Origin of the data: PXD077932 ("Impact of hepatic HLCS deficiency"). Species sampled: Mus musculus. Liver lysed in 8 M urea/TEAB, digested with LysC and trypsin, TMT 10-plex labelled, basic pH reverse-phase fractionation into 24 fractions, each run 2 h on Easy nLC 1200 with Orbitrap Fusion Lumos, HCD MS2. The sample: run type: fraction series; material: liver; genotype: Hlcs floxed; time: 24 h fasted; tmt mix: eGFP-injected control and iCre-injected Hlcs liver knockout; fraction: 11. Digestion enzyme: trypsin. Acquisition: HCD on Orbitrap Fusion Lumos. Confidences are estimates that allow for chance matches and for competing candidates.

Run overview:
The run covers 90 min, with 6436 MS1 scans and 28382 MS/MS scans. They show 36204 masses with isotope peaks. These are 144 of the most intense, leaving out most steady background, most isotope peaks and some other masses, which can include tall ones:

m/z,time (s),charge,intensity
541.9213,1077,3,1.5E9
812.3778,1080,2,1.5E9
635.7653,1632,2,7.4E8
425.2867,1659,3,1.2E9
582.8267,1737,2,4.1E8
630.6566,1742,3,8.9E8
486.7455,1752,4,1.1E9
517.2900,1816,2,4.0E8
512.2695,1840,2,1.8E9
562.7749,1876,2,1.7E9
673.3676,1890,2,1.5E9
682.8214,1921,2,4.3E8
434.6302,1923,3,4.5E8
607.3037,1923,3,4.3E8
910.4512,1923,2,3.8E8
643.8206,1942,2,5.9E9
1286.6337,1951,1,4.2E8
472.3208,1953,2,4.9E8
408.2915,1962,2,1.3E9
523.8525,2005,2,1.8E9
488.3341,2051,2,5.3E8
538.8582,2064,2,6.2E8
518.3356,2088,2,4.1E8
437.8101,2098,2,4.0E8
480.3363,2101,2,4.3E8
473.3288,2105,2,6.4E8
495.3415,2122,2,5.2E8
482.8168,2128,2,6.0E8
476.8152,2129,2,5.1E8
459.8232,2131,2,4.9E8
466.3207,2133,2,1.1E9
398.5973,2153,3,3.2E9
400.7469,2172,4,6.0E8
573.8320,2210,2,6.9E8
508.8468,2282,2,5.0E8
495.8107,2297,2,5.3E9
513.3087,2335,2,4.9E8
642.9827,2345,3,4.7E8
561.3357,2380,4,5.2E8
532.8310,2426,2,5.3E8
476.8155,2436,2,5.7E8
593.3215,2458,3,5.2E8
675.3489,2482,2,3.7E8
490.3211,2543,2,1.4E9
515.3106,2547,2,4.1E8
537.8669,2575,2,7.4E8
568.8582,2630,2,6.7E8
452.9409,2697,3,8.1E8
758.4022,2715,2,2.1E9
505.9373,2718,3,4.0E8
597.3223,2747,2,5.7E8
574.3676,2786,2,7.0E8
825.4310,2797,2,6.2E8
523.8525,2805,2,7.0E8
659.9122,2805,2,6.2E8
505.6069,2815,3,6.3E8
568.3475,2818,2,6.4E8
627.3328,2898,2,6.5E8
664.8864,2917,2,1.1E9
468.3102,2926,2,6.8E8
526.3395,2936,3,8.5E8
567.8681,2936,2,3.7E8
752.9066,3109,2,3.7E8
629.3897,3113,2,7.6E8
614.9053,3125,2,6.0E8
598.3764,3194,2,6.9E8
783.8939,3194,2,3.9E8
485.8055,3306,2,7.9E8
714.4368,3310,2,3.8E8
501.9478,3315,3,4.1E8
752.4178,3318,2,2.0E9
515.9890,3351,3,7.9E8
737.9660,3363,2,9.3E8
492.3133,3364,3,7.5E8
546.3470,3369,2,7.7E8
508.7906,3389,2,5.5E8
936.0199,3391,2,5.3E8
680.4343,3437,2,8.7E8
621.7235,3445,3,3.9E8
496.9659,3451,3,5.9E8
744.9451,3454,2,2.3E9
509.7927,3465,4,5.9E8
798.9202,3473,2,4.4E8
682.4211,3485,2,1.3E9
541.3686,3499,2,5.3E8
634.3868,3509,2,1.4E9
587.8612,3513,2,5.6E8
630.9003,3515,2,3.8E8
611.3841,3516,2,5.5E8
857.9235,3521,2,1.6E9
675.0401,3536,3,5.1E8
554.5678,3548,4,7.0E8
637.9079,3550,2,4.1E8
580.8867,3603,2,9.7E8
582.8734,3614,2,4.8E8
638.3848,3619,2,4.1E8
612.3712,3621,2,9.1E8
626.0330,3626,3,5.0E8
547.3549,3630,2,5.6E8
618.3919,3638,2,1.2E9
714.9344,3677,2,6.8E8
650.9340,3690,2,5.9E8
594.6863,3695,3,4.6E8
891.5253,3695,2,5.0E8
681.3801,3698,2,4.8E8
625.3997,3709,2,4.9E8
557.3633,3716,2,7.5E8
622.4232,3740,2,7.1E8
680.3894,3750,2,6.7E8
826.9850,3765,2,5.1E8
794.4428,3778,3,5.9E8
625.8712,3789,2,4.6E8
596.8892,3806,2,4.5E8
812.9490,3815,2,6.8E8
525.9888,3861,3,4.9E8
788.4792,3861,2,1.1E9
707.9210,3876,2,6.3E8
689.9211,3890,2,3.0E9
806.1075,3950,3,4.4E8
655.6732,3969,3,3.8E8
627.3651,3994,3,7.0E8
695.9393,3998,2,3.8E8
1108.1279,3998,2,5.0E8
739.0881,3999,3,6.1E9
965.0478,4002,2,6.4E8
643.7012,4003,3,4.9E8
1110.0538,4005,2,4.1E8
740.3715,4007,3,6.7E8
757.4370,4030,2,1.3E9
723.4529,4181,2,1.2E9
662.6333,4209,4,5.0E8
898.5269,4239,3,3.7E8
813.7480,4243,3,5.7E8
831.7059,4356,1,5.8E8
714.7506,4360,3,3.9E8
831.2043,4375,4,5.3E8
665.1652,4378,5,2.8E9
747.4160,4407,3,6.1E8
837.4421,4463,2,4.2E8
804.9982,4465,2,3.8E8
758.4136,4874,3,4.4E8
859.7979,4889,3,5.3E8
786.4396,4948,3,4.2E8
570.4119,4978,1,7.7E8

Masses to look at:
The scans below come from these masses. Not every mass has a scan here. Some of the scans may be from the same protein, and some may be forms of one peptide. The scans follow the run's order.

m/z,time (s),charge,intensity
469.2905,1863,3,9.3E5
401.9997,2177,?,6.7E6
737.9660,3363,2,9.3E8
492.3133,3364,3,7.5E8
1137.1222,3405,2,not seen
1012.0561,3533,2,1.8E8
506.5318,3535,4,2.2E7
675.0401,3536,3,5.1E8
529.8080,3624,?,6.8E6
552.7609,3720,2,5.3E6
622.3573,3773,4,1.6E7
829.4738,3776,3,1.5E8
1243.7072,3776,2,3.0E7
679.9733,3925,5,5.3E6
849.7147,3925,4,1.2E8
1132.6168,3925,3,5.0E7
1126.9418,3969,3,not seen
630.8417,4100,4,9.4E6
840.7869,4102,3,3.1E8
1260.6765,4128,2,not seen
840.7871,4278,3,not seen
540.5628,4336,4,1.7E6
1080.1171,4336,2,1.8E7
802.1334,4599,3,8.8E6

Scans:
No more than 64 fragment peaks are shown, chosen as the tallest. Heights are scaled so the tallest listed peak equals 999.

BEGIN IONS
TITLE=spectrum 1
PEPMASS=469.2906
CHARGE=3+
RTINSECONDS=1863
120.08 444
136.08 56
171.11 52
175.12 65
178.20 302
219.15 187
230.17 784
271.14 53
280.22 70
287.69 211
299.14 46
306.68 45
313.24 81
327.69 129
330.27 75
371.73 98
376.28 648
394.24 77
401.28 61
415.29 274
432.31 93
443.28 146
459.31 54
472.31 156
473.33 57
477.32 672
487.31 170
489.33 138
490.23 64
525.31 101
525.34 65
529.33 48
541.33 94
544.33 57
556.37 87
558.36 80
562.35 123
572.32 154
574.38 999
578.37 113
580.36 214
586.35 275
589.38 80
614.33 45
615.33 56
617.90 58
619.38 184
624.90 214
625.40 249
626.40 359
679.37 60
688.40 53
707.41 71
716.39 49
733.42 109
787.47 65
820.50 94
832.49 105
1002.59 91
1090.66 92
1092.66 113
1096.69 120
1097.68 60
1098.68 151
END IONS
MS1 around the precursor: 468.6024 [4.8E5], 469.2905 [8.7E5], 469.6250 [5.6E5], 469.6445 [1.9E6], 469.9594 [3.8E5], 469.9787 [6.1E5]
Potential peptides: {"VFGK[TMT6plex]GNPTK[TMT6plex]": "good"}
From: Carbamoyl-phosphate synthase [ammonia], mitochondrial (Cps1, Q8C196)
Peak assignments: 120.08: Imm-F; 219.15: a2+; 230.17: whole tag; 287.69: y3++; 376.28: y1+; 459.31: y2-H2O+; 472.31: int GK[TMT6plex]G; 477.32: y2+; 529.33: int K[TMT6plex]GN; 556.37: y3-H2O+; 562.35: int FGK[TMT6plex]; 574.38: y3+; 580.36: y7++; 586.35: int GK[TMT6plex]GN; 619.38: int FGK[TMT6plex]G; 832.49: b6+

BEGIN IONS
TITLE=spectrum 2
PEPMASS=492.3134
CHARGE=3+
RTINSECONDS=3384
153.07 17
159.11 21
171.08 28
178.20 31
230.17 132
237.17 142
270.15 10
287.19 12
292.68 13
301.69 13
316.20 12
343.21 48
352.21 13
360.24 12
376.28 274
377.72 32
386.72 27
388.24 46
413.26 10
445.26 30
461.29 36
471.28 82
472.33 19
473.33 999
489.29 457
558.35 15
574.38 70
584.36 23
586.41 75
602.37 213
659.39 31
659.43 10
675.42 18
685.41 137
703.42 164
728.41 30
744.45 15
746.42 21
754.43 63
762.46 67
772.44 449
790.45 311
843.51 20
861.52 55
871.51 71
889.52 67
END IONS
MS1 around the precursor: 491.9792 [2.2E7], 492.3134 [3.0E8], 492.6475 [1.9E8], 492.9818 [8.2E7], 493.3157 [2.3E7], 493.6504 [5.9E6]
Potential peptides: {"[TMT6plex]-GTTITSVLPK[TMT6plex]": "firm"}
From: Carbamoyl-phosphate synthase [ammonia], mitochondrial (Cps1, Q8C196)
Peak assignments: 230.17: whole tag; 237.17: y2++; 287.19: b1+; 360.24: a2+; 376.28: y1+; 388.24: b2+; 461.29: a3+; 471.28: b3-H2O+; 473.33: y2+; 489.29: b3+; 574.38: a4+; 584.36: b4-H2O+; 586.41: y3+; 602.37: b4+; 675.42: a5+; 685.41: b5-H2O+; 703.42: b5+; 762.46: a6+; 772.44: b6-H2O+; 790.45: b6+; 861.52: a7+; 871.51: b7-H2O+; 889.52: b7+

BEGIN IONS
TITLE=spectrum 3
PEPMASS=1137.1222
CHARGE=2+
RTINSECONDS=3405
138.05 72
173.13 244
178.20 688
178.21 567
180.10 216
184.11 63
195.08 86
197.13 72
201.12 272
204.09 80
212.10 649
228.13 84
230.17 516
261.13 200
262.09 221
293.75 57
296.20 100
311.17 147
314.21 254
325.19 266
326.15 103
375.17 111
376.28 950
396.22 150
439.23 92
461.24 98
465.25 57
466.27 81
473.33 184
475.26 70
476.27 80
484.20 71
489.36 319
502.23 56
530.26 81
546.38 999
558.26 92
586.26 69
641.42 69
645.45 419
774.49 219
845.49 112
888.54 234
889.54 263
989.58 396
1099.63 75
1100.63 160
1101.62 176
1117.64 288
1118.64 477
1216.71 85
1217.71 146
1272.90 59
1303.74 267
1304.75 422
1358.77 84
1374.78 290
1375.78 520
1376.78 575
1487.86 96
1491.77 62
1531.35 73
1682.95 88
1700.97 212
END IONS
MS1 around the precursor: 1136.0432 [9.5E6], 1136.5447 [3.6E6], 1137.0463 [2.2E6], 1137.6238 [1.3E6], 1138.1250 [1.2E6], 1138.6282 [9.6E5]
Potential peptides: {"TVLM[Oxidation]NPNIASVQTNEVGLK[TMT6plex]": "firm"}
From: Carbamoyl-phosphate synthase [ammonia], mitochondrial (Cps1, Q8C196)
Peak assignments: 173.13: a2+; 184.11: int NP-CO; 201.12: b2+; 212.10: int NP; 228.13: int NI; 230.17: whole tag; 261.13: int LM[Oxidation]; 262.09: int M[Oxidation]N; 296.20: b3-H2O+; 314.21: b3+; 325.19: int PNI; 326.15: int NPN; 375.17: int LM[Oxidation]N; 376.28: y1+; 396.22: int PNIA; 439.23: int NPNI; 461.24: b4+; 489.36: y2+; 546.38: y3+; 558.26: b5-NH3+; 645.45: y4+; 774.49: y5+; 888.54: y6+; 889.54: y6+ isotope; 989.58: y7+; 1099.63: y8-H2O+; 1117.64: y8+; 1216.71: y9+; 1303.74: y10+; 1304.75: y10+ isotope; 1374.78: y11+; 1487.86: y12+

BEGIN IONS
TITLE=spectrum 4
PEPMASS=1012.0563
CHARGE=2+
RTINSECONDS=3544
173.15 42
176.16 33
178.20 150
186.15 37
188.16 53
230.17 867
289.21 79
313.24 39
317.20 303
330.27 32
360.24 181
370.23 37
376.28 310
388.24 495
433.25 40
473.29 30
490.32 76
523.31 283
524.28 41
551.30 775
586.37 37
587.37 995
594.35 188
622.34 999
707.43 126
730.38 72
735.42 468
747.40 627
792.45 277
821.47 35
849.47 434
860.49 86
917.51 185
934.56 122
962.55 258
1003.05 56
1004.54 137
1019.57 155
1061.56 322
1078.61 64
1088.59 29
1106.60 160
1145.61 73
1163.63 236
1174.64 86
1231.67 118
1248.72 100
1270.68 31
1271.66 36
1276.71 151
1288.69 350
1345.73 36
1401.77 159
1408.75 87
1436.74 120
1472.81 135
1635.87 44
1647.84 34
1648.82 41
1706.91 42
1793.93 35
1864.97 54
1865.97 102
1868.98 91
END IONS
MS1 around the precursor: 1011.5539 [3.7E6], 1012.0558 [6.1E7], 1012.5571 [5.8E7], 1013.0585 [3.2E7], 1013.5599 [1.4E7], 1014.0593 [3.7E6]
Potential peptides: {"[TMT6plex]-SAYALGGLGSGIC[Carbamidomethyl]PNK[TMT6plex]": "firm"}
From: Carbamoyl-phosphate synthase [ammonia], mitochondrial (Cps1, Q8C196)
Peak assignments: 230.17: whole tag; 289.21: a1+; 317.20: b1+; 360.24: a2+; 370.23: b2-H2O+; 376.28: y1+; 388.24: b2+; 473.29: y2-NH3+; 490.32: y2+; 523.31: a3+; 551.30: b3+; 587.37: y3+; 594.35: a4+; 622.34: b4+; 707.43: a5+; 730.38: y4-NH3+; 735.42: b5+; 747.40: y4+; 792.45: b6+; 821.47: a7+; 849.47: b7+; 860.49: y5+; 917.51: y6+; 934.56: a8+; 962.55: b8+; 1003.05: precursor-H2O++; 1004.54: y7+; 1019.57: b9+; 1061.56: y8+; 1078.61: a10+; 1088.59: b10-H2O+; 1106.60: b10+; 1145.61: b11-H2O+; 1163.63: b11+; 1174.64: y9+; 1231.67: y10+; 1248.72: a12+; 1270.68: y11-H2O+; 1271.66: y11-NH3+; 1276.71: b12+; 1288.69: y11+; 1401.77: y12+; 1408.75: a13+; 1436.74: b13+; 1472.81: y13+; 1635.87: y14+; 1647.84: b15+; 1706.91: y15+

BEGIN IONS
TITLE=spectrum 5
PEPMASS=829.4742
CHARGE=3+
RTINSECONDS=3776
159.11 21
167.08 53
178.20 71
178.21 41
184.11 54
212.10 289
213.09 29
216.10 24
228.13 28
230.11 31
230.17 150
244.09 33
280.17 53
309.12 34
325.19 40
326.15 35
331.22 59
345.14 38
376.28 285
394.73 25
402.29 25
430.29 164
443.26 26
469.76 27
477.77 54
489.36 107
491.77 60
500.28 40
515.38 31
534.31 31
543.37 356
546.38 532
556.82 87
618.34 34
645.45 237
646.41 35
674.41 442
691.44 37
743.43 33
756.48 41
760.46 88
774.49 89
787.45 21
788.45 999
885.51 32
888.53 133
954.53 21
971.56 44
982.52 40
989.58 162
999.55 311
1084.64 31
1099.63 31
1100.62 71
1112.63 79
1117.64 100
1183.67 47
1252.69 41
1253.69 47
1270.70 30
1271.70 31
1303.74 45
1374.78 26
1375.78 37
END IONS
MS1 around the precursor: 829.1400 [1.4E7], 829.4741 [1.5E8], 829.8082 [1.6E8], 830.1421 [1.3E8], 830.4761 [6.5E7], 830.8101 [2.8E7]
Against scan 3, the neutral mass is about 213.17 Da heavier. Recurring here: that scan's y3+, y4+, y5+, y6+, y7+, y8+, y10+ and y11+. Shifted by that mass: that scan's b4+ to 674.41.
Potential peptides: {"[TMT6plex]-TVLMNPNIASVQTNEVGLK[TMT6plex]": "firm"}
From: Carbamoyl-phosphate synthase [ammonia], mitochondrial (Cps1, Q8C196)
Peak assignments: 184.11: int NP-CO; 212.10: int NP; 216.10: int TN; 228.13: int NI; 230.11: int QT; 230.17: whole tag; 244.09: int NE; 325.19: int PNI; 326.15: int NPN; 331.22: b1+; 345.14: int TNE; 376.28: y1+; 402.29: a2+; 430.29: b2+; 489.36: y2+; 515.38: a3+; 543.37: b3+; 546.38: y3+; 645.45: y4+; 646.41: a4+; 674.41: b4+; 756.48: y5-H2O+; 760.46: a5+; 774.49: y5+; 788.45: b5+; 885.51: b6+; 888.53: y6+; 971.56: a7+; 982.52: b7-NH3+; 989.58: y7+; 999.55: b7+; 1084.64: a8+; 1099.63: y8-H2O+; 1100.62: y8-NH3+; 1112.63: b8+; 1117.64: y8+; 1183.67: b9+; 1252.69: b10-H2O+; 1253.69: b10-H2O+ isotope; 1270.70: b10+; 1271.70: b10+ isotope; 1303.74: y10+; 1374.78: y11+; 1375.78: y11+ isotope

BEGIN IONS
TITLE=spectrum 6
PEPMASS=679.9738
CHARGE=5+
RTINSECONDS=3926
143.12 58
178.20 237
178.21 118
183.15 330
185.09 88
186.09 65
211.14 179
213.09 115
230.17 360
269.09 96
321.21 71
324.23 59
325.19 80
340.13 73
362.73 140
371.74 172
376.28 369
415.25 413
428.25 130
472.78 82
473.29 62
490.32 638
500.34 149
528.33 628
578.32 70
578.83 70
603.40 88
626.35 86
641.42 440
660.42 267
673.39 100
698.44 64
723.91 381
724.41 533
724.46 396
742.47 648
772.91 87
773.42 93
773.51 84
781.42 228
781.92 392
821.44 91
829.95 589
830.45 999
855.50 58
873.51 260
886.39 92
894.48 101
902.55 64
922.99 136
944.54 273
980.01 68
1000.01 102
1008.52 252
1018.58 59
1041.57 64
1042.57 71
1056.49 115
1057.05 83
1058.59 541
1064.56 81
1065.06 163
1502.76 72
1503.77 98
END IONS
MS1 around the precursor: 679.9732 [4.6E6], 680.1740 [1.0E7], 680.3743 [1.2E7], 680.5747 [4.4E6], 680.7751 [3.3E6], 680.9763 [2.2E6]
Potential peptides: {"[TMT6plex]-GQILTMANPIIGNGGAPDTTARDELGLNK[TMT6plex]": "firm"}
From: Carbamoyl-phosphate synthase [ammonia], mitochondrial (Cps1, Q8C196)
Peak assignments: 183.15: int PI-CO; 185.09: int PD-CO; 186.09: int AN; 211.14: int PI; 213.09: int PD; 230.17: whole tag; 324.23: int PII; 325.19: int NPI; 376.28: y1+; 415.25: b2+; 473.29: y2-NH3+; 490.32: y2+; 500.34: a3+; 528.33: b3+; 578.83: y8-NH3++; 603.40: y3+; 641.42: b4+; 660.42: y4+; 673.39: y10++; 723.91: y11++; 724.41: y11++ isotope; 724.46: b5-H2O+; 742.47: b5+; 772.91: y12-NH3++; 773.42: y12-NH3++ isotope; 773.51: y5+; 781.42: y12++; 781.92: y12++ isotope; 821.44: y13-NH3++; 829.95: y13++; 830.45: y13++ isotope; 855.50: b6-H2O+; 873.51: b6+; 902.55: y6+; 944.54: b7+; 1041.57: b8-NH3+; 1042.57: b8-NH3+ isotope; 1058.59: b8+; 1064.56: y19++; 1065.06: y19++ isotope

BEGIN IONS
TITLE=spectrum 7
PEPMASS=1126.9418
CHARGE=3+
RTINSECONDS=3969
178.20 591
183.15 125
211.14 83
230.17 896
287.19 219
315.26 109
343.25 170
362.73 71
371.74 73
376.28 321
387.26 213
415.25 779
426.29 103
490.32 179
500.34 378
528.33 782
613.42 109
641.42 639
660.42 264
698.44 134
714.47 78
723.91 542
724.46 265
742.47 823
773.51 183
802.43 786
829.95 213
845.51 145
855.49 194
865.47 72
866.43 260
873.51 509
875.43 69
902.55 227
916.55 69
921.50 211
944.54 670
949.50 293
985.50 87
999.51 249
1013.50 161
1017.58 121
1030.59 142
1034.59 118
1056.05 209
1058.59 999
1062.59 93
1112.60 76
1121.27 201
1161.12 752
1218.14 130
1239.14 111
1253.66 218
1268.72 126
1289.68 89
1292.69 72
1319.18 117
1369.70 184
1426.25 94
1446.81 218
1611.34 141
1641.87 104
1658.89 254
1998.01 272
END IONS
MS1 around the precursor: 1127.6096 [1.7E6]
Compared with scan 6, the neutral mass is about 17.03 Da lighter. Shared peaks include that scan's b8+, y1+, y2+, y4+, y5+, y6+, y11++ and y13++. Shifted by that mass, divided by the ion's charge: scan 6's y19++ to 1056.05.
Potential peptides: {"[TMT6plex]-GQILTMANPIIGN[Ammonia-loss]GGAPDTTARDELGLNK[TMT6plex]": "fair"}
From: Carbamoyl-phosphate synthase [ammonia], mitochondrial (Cps1, Q8C196), if the peptide is right
Peak assignments: 183.15: int PI-CO; 211.14: int PI; 230.17: whole tag; 287.19: b1+; 376.28: y1+; 387.26: y5++; 415.25: b2+; 490.32: y2+; 500.34: a3+; 528.33: b3+; 613.42: a4+; 641.42: b4+; 660.42: y4+; 714.47: a5+; 723.91: y11++; 724.46: b5-H2O+; 742.47: b5+; 773.51: y5+; 829.95: y13++; 845.51: a6+; 855.49: b6-H2O+; 865.47: y14++; 873.51: b6+; 902.55: y6+; 916.55: a7+; 944.54: b7+; 999.51: y18++; 1017.58: y7+; 1030.59: a8+; 1056.05: y19++; 1058.59: b8+; 1112.60: y20++; 1121.27: precursor-NH3+++; 1161.12: y21++; 1218.14: y22++; 1239.14: b23++; 1253.66: y23++; 1268.72: b10+; 1319.18: y24++; 1369.70: y25++; 1426.25: y26++; 1446.81: y11+; 1641.87: y13-NH3+; 1658.89: y13+; 1998.01: y18+

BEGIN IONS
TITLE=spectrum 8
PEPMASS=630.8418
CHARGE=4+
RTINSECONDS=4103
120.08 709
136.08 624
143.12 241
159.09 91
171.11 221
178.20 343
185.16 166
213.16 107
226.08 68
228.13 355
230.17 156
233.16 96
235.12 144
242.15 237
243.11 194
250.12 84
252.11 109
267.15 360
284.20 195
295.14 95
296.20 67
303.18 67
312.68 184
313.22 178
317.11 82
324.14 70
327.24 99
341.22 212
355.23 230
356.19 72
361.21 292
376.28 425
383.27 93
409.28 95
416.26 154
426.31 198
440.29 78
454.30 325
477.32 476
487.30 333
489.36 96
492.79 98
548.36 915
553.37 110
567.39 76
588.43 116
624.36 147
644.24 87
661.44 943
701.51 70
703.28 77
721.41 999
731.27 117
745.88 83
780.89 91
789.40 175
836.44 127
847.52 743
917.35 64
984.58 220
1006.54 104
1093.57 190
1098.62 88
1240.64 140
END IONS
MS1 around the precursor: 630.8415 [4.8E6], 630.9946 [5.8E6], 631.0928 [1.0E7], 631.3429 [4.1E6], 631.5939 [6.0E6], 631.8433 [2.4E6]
Potential peptides: {"VAGLLVLNYSNDYNHWLATK[TMT6plex]": "firm"}
From: Carbamoyl-phosphate synthase [ammonia], mitochondrial (Cps1, Q8C196)
Peak assignments: 136.08: Imm-Y; 143.12: a2+; 159.09: Imm-W; 171.11: b2+; 185.16: int LV-CO; 213.16: int LV; 228.13: b3+; 230.17: whole tag; 242.15: int AGL; 252.11: int NH; 284.20: int GLL; 313.22: a4+; 317.11: int SND; 324.14: int HW; 341.22: b4+; 355.23: int AGLL; 376.28: y1+; 383.27: int GLLV; 426.31: a5+; 440.29: int LVLN; 454.30: b5+; 477.32: y2+; 492.79: y6++; 548.36: y3+; 553.37: b6+; 661.44: y4+; 745.88: y10++; 780.89: y11-NH3++; 789.40: y11++; 847.52: y5+; 984.58: y6+; 1098.62: y7+

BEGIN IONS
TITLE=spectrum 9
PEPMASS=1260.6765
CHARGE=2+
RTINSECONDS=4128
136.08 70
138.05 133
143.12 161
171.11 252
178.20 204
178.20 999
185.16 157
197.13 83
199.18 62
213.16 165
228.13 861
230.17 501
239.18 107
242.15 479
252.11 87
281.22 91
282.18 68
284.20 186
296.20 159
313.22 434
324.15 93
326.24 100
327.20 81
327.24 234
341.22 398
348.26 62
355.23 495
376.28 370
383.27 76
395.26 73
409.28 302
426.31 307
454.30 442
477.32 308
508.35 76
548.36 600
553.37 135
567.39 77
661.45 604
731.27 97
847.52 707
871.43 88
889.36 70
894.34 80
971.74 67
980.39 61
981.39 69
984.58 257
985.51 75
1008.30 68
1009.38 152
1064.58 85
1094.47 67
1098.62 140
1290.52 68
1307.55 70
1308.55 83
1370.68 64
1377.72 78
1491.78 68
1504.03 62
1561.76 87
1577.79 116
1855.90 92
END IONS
Same neutral mass as scan 8, in a different charge state and at about the same time. The peaks in common include scan 8's b6+, y1+, y2+, y3+, y4+, y5+, y6+ and y7+.
Potential peptides: {"VAGLLVLNYSNDYNHWLATK[TMT6plex]": "firm"}
From: Carbamoyl-phosphate synthase [ammonia], mitochondrial (Cps1, Q8C196)
Peak assignments: 136.08: Imm-Y; 143.12: a2+; 171.11: b2+; 185.16: int LV-CO; 213.16: int LV; 228.13: b3+; 230.17: whole tag; 242.15: int AGL; 252.11: int NH; 284.20: int GLL; 313.22: a4+; 324.15: int HW; 326.24: int LLV; 327.20: int VLN; 341.22: b4+; 355.23: int AGLL; 376.28: y1+; 383.27: int GLLV; 426.31: a5+; 454.30: b5+; 477.32: y2+; 548.36: y3+; 553.37: b6+; 661.45: y4+; 847.52: y5+; 984.58: y6+; 1098.62: y7+; 1577.79: y11+

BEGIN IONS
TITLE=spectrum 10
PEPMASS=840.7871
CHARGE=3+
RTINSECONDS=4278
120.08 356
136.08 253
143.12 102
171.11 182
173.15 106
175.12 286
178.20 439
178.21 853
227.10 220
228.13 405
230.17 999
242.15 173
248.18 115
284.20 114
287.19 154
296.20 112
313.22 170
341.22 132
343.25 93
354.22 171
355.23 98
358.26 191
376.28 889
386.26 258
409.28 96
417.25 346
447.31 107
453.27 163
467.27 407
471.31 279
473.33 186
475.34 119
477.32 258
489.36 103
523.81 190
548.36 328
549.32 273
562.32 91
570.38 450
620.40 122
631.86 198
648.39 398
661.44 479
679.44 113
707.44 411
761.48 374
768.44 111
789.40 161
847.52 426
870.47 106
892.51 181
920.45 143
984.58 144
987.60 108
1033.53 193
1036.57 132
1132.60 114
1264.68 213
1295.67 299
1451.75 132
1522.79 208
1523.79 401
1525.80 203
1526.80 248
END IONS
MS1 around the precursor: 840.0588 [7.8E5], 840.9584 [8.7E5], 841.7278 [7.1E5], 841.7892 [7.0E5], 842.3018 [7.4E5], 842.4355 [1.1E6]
Same neutral mass as scan 9, in a different charge state, but 3 min later. Recurring here: that scan's b3+, b4+, y1+, y2+, y3+, y4+, y5+ and y6+.
Potential peptides: {"VAGLLVLNYSNDYNHWLATK[TMT6plex]": "firm"}
From: Carbamoyl-phosphate synthase [ammonia], mitochondrial (Cps1, Q8C196)
Peak assignments: 136.08: Imm-Y; 143.12: a2+; 171.11: b2+; 228.13: b3+; 230.17: whole tag; 242.15: int AGL; 284.20: int GLL; 313.22: a4+; 341.22: b4+; 355.23: int AGLL; 358.26: y1-H2O+; 376.28: y1+; 477.32: y2+; 548.36: y3+; 661.44: y4+; 789.40: y11++; 847.52: y5+; 984.58: y6+

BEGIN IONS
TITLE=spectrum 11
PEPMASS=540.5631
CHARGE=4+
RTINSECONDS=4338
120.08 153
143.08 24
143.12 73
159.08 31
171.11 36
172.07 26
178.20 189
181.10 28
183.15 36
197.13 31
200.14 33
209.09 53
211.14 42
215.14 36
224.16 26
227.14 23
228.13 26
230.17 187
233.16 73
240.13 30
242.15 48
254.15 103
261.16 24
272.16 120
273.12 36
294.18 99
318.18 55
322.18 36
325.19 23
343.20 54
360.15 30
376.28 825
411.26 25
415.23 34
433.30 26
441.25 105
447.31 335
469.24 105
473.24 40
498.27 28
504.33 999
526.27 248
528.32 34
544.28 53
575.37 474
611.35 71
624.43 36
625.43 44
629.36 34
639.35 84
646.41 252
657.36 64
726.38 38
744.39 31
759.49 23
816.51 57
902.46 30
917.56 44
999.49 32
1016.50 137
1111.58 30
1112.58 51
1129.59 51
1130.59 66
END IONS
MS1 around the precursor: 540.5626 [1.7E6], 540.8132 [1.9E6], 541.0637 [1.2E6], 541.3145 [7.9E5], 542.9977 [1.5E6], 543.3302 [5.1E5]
Potential peptides: {"EPLFGISTGNIITGLAAGAK[TMT6plex]": "firm"}
From: Carbamoyl-phosphate synthase [ammonia], mitochondrial (Cps1, Q8C196)
Peak assignments: 120.08: Imm-F; 143.08: int AA; 143.12: int GI-CO; 159.08: int TG; 171.11: int GI; 172.07: int GN; 183.15: int PL-CO; 197.13: int IT-H2O; 200.14: int NI-CO; 209.09: b2-H2O+; 211.14: int PL; 215.14: int IT; 224.16: y2++; 228.13: int NI; 230.17: whole tag; 233.16: int LF-CO; 242.15: int GLA; 254.15: int ITG-H2O; 261.16: int LF; 272.16: int ITG; 273.12: int TGN; 318.18: int LFG; 322.18: b3-H2O+; 343.20: int TGLA; 360.15: int STGN; 376.28: y1+; 415.23: int PLFG; 447.31: y2+; 469.24: b4-H2O+; 504.33: y3+; 526.27: b5-H2O+; 528.32: int PLFGI; 544.28: b5+; 575.37: y4+; 629.36: a6+; 639.35: b6-H2O+; 646.41: y5+; 657.36: b6+; 726.38: b7-H2O+; 744.39: b7+; 759.49: y6+; 816.51: y7+; 902.46: b9+; 917.56: y8+; 1016.50: b10+; 1111.58: b11-H2O+; 1129.59: b11+; 1130.59: b11+ isotope

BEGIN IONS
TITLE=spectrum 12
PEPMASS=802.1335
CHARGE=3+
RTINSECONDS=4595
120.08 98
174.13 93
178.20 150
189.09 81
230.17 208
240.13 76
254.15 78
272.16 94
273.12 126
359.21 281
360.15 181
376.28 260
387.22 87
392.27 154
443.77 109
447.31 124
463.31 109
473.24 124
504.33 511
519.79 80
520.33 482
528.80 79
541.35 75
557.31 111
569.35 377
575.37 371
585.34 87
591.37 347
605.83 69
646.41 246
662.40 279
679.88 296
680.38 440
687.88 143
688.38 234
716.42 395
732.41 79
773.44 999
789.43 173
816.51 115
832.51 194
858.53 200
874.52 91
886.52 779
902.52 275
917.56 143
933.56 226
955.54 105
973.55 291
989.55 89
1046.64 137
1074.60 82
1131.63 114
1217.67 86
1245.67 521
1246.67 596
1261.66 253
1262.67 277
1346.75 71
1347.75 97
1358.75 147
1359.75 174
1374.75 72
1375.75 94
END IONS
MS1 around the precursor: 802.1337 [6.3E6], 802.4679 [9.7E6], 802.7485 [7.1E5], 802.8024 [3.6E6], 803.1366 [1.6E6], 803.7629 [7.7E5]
Potential peptides: no peptide assigned

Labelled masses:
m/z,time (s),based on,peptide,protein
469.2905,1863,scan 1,VFGK[TMT6plex]GNPTK[TMT6plex],Cps1
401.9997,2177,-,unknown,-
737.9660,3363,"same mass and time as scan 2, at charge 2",[TMT6plex]-GTTITSVLPK[TMT6plex],Cps1
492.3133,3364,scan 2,[TMT6plex]-GTTITSVLPK[TMT6plex],Cps1
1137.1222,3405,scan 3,TVLM[Oxidation]NPNIASVQTNEVGLK[TMT6plex],Cps1
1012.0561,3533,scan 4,[TMT6plex]-SAYALGGLGSGIC[Carbamidomethyl]PNK[TMT6plex],Cps1
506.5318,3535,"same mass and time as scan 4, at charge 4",[TMT6plex]-SAYALGGLGSGIC[Carbamidomethyl]PNK[TMT6plex],Cps1
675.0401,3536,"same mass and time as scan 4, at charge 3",[TMT6plex]-SAYALGGLGSGIC[Carbamidomethyl]PNK[TMT6plex],Cps1
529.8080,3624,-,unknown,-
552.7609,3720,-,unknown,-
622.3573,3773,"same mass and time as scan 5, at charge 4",[TMT6plex]-TVLMNPNIASVQTNEVGLK[TMT6plex],Cps1
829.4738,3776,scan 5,[TMT6plex]-TVLMNPNIASVQTNEVGLK[TMT6plex],Cps1
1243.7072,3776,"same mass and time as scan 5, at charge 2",[TMT6plex]-TVLMNPNIASVQTNEVGLK[TMT6plex],Cps1
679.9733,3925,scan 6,[TMT6plex]-GQILTMANPIIGNGGAPDTTARDELGLNK[TMT6plex],Cps1
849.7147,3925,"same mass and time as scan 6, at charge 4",[TMT6plex]-GQILTMANPIIGNGGAPDTTARDELGLNK[TMT6plex],Cps1
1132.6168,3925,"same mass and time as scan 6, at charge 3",[TMT6plex]-GQILTMANPIIGNGGAPDTTARDELGLNK[TMT6plex],Cps1
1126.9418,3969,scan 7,[TMT6plex]-GQILTMANPIIGN[Ammonia-loss]GGAPDTTARDELGLNK[TMT6plex] (uncertain),"Cps1, if the peptide is right"
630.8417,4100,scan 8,VAGLLVLNYSNDYNHWLATK[TMT6plex],Cps1
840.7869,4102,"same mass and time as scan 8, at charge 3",VAGLLVLNYSNDYNHWLATK[TMT6plex],Cps1
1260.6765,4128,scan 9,VAGLLVLNYSNDYNHWLATK[TMT6plex],Cps1
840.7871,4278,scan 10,VAGLLVLNYSNDYNHWLATK[TMT6plex],Cps1
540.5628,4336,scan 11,EPLFGISTGNIITGLAAGAK[TMT6plex],Cps1
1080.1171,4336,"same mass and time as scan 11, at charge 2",EPLFGISTGNIITGLAAGAK[TMT6plex],Cps1
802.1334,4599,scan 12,unknown,-

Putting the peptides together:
- Scans 1, 2, 3, 4, 5, 6, 8, 9, 10 and 11: 7 peptides of Carbamoyl-phosphate synthase [ammonia], mitochondrial (Cps1, Q8C196). These scans cover residues 91-119, 128-147, 211-219, 288-307, 403-412, 459-477 and 588-603 of its 1500 residues. Scan 7 may belong here too.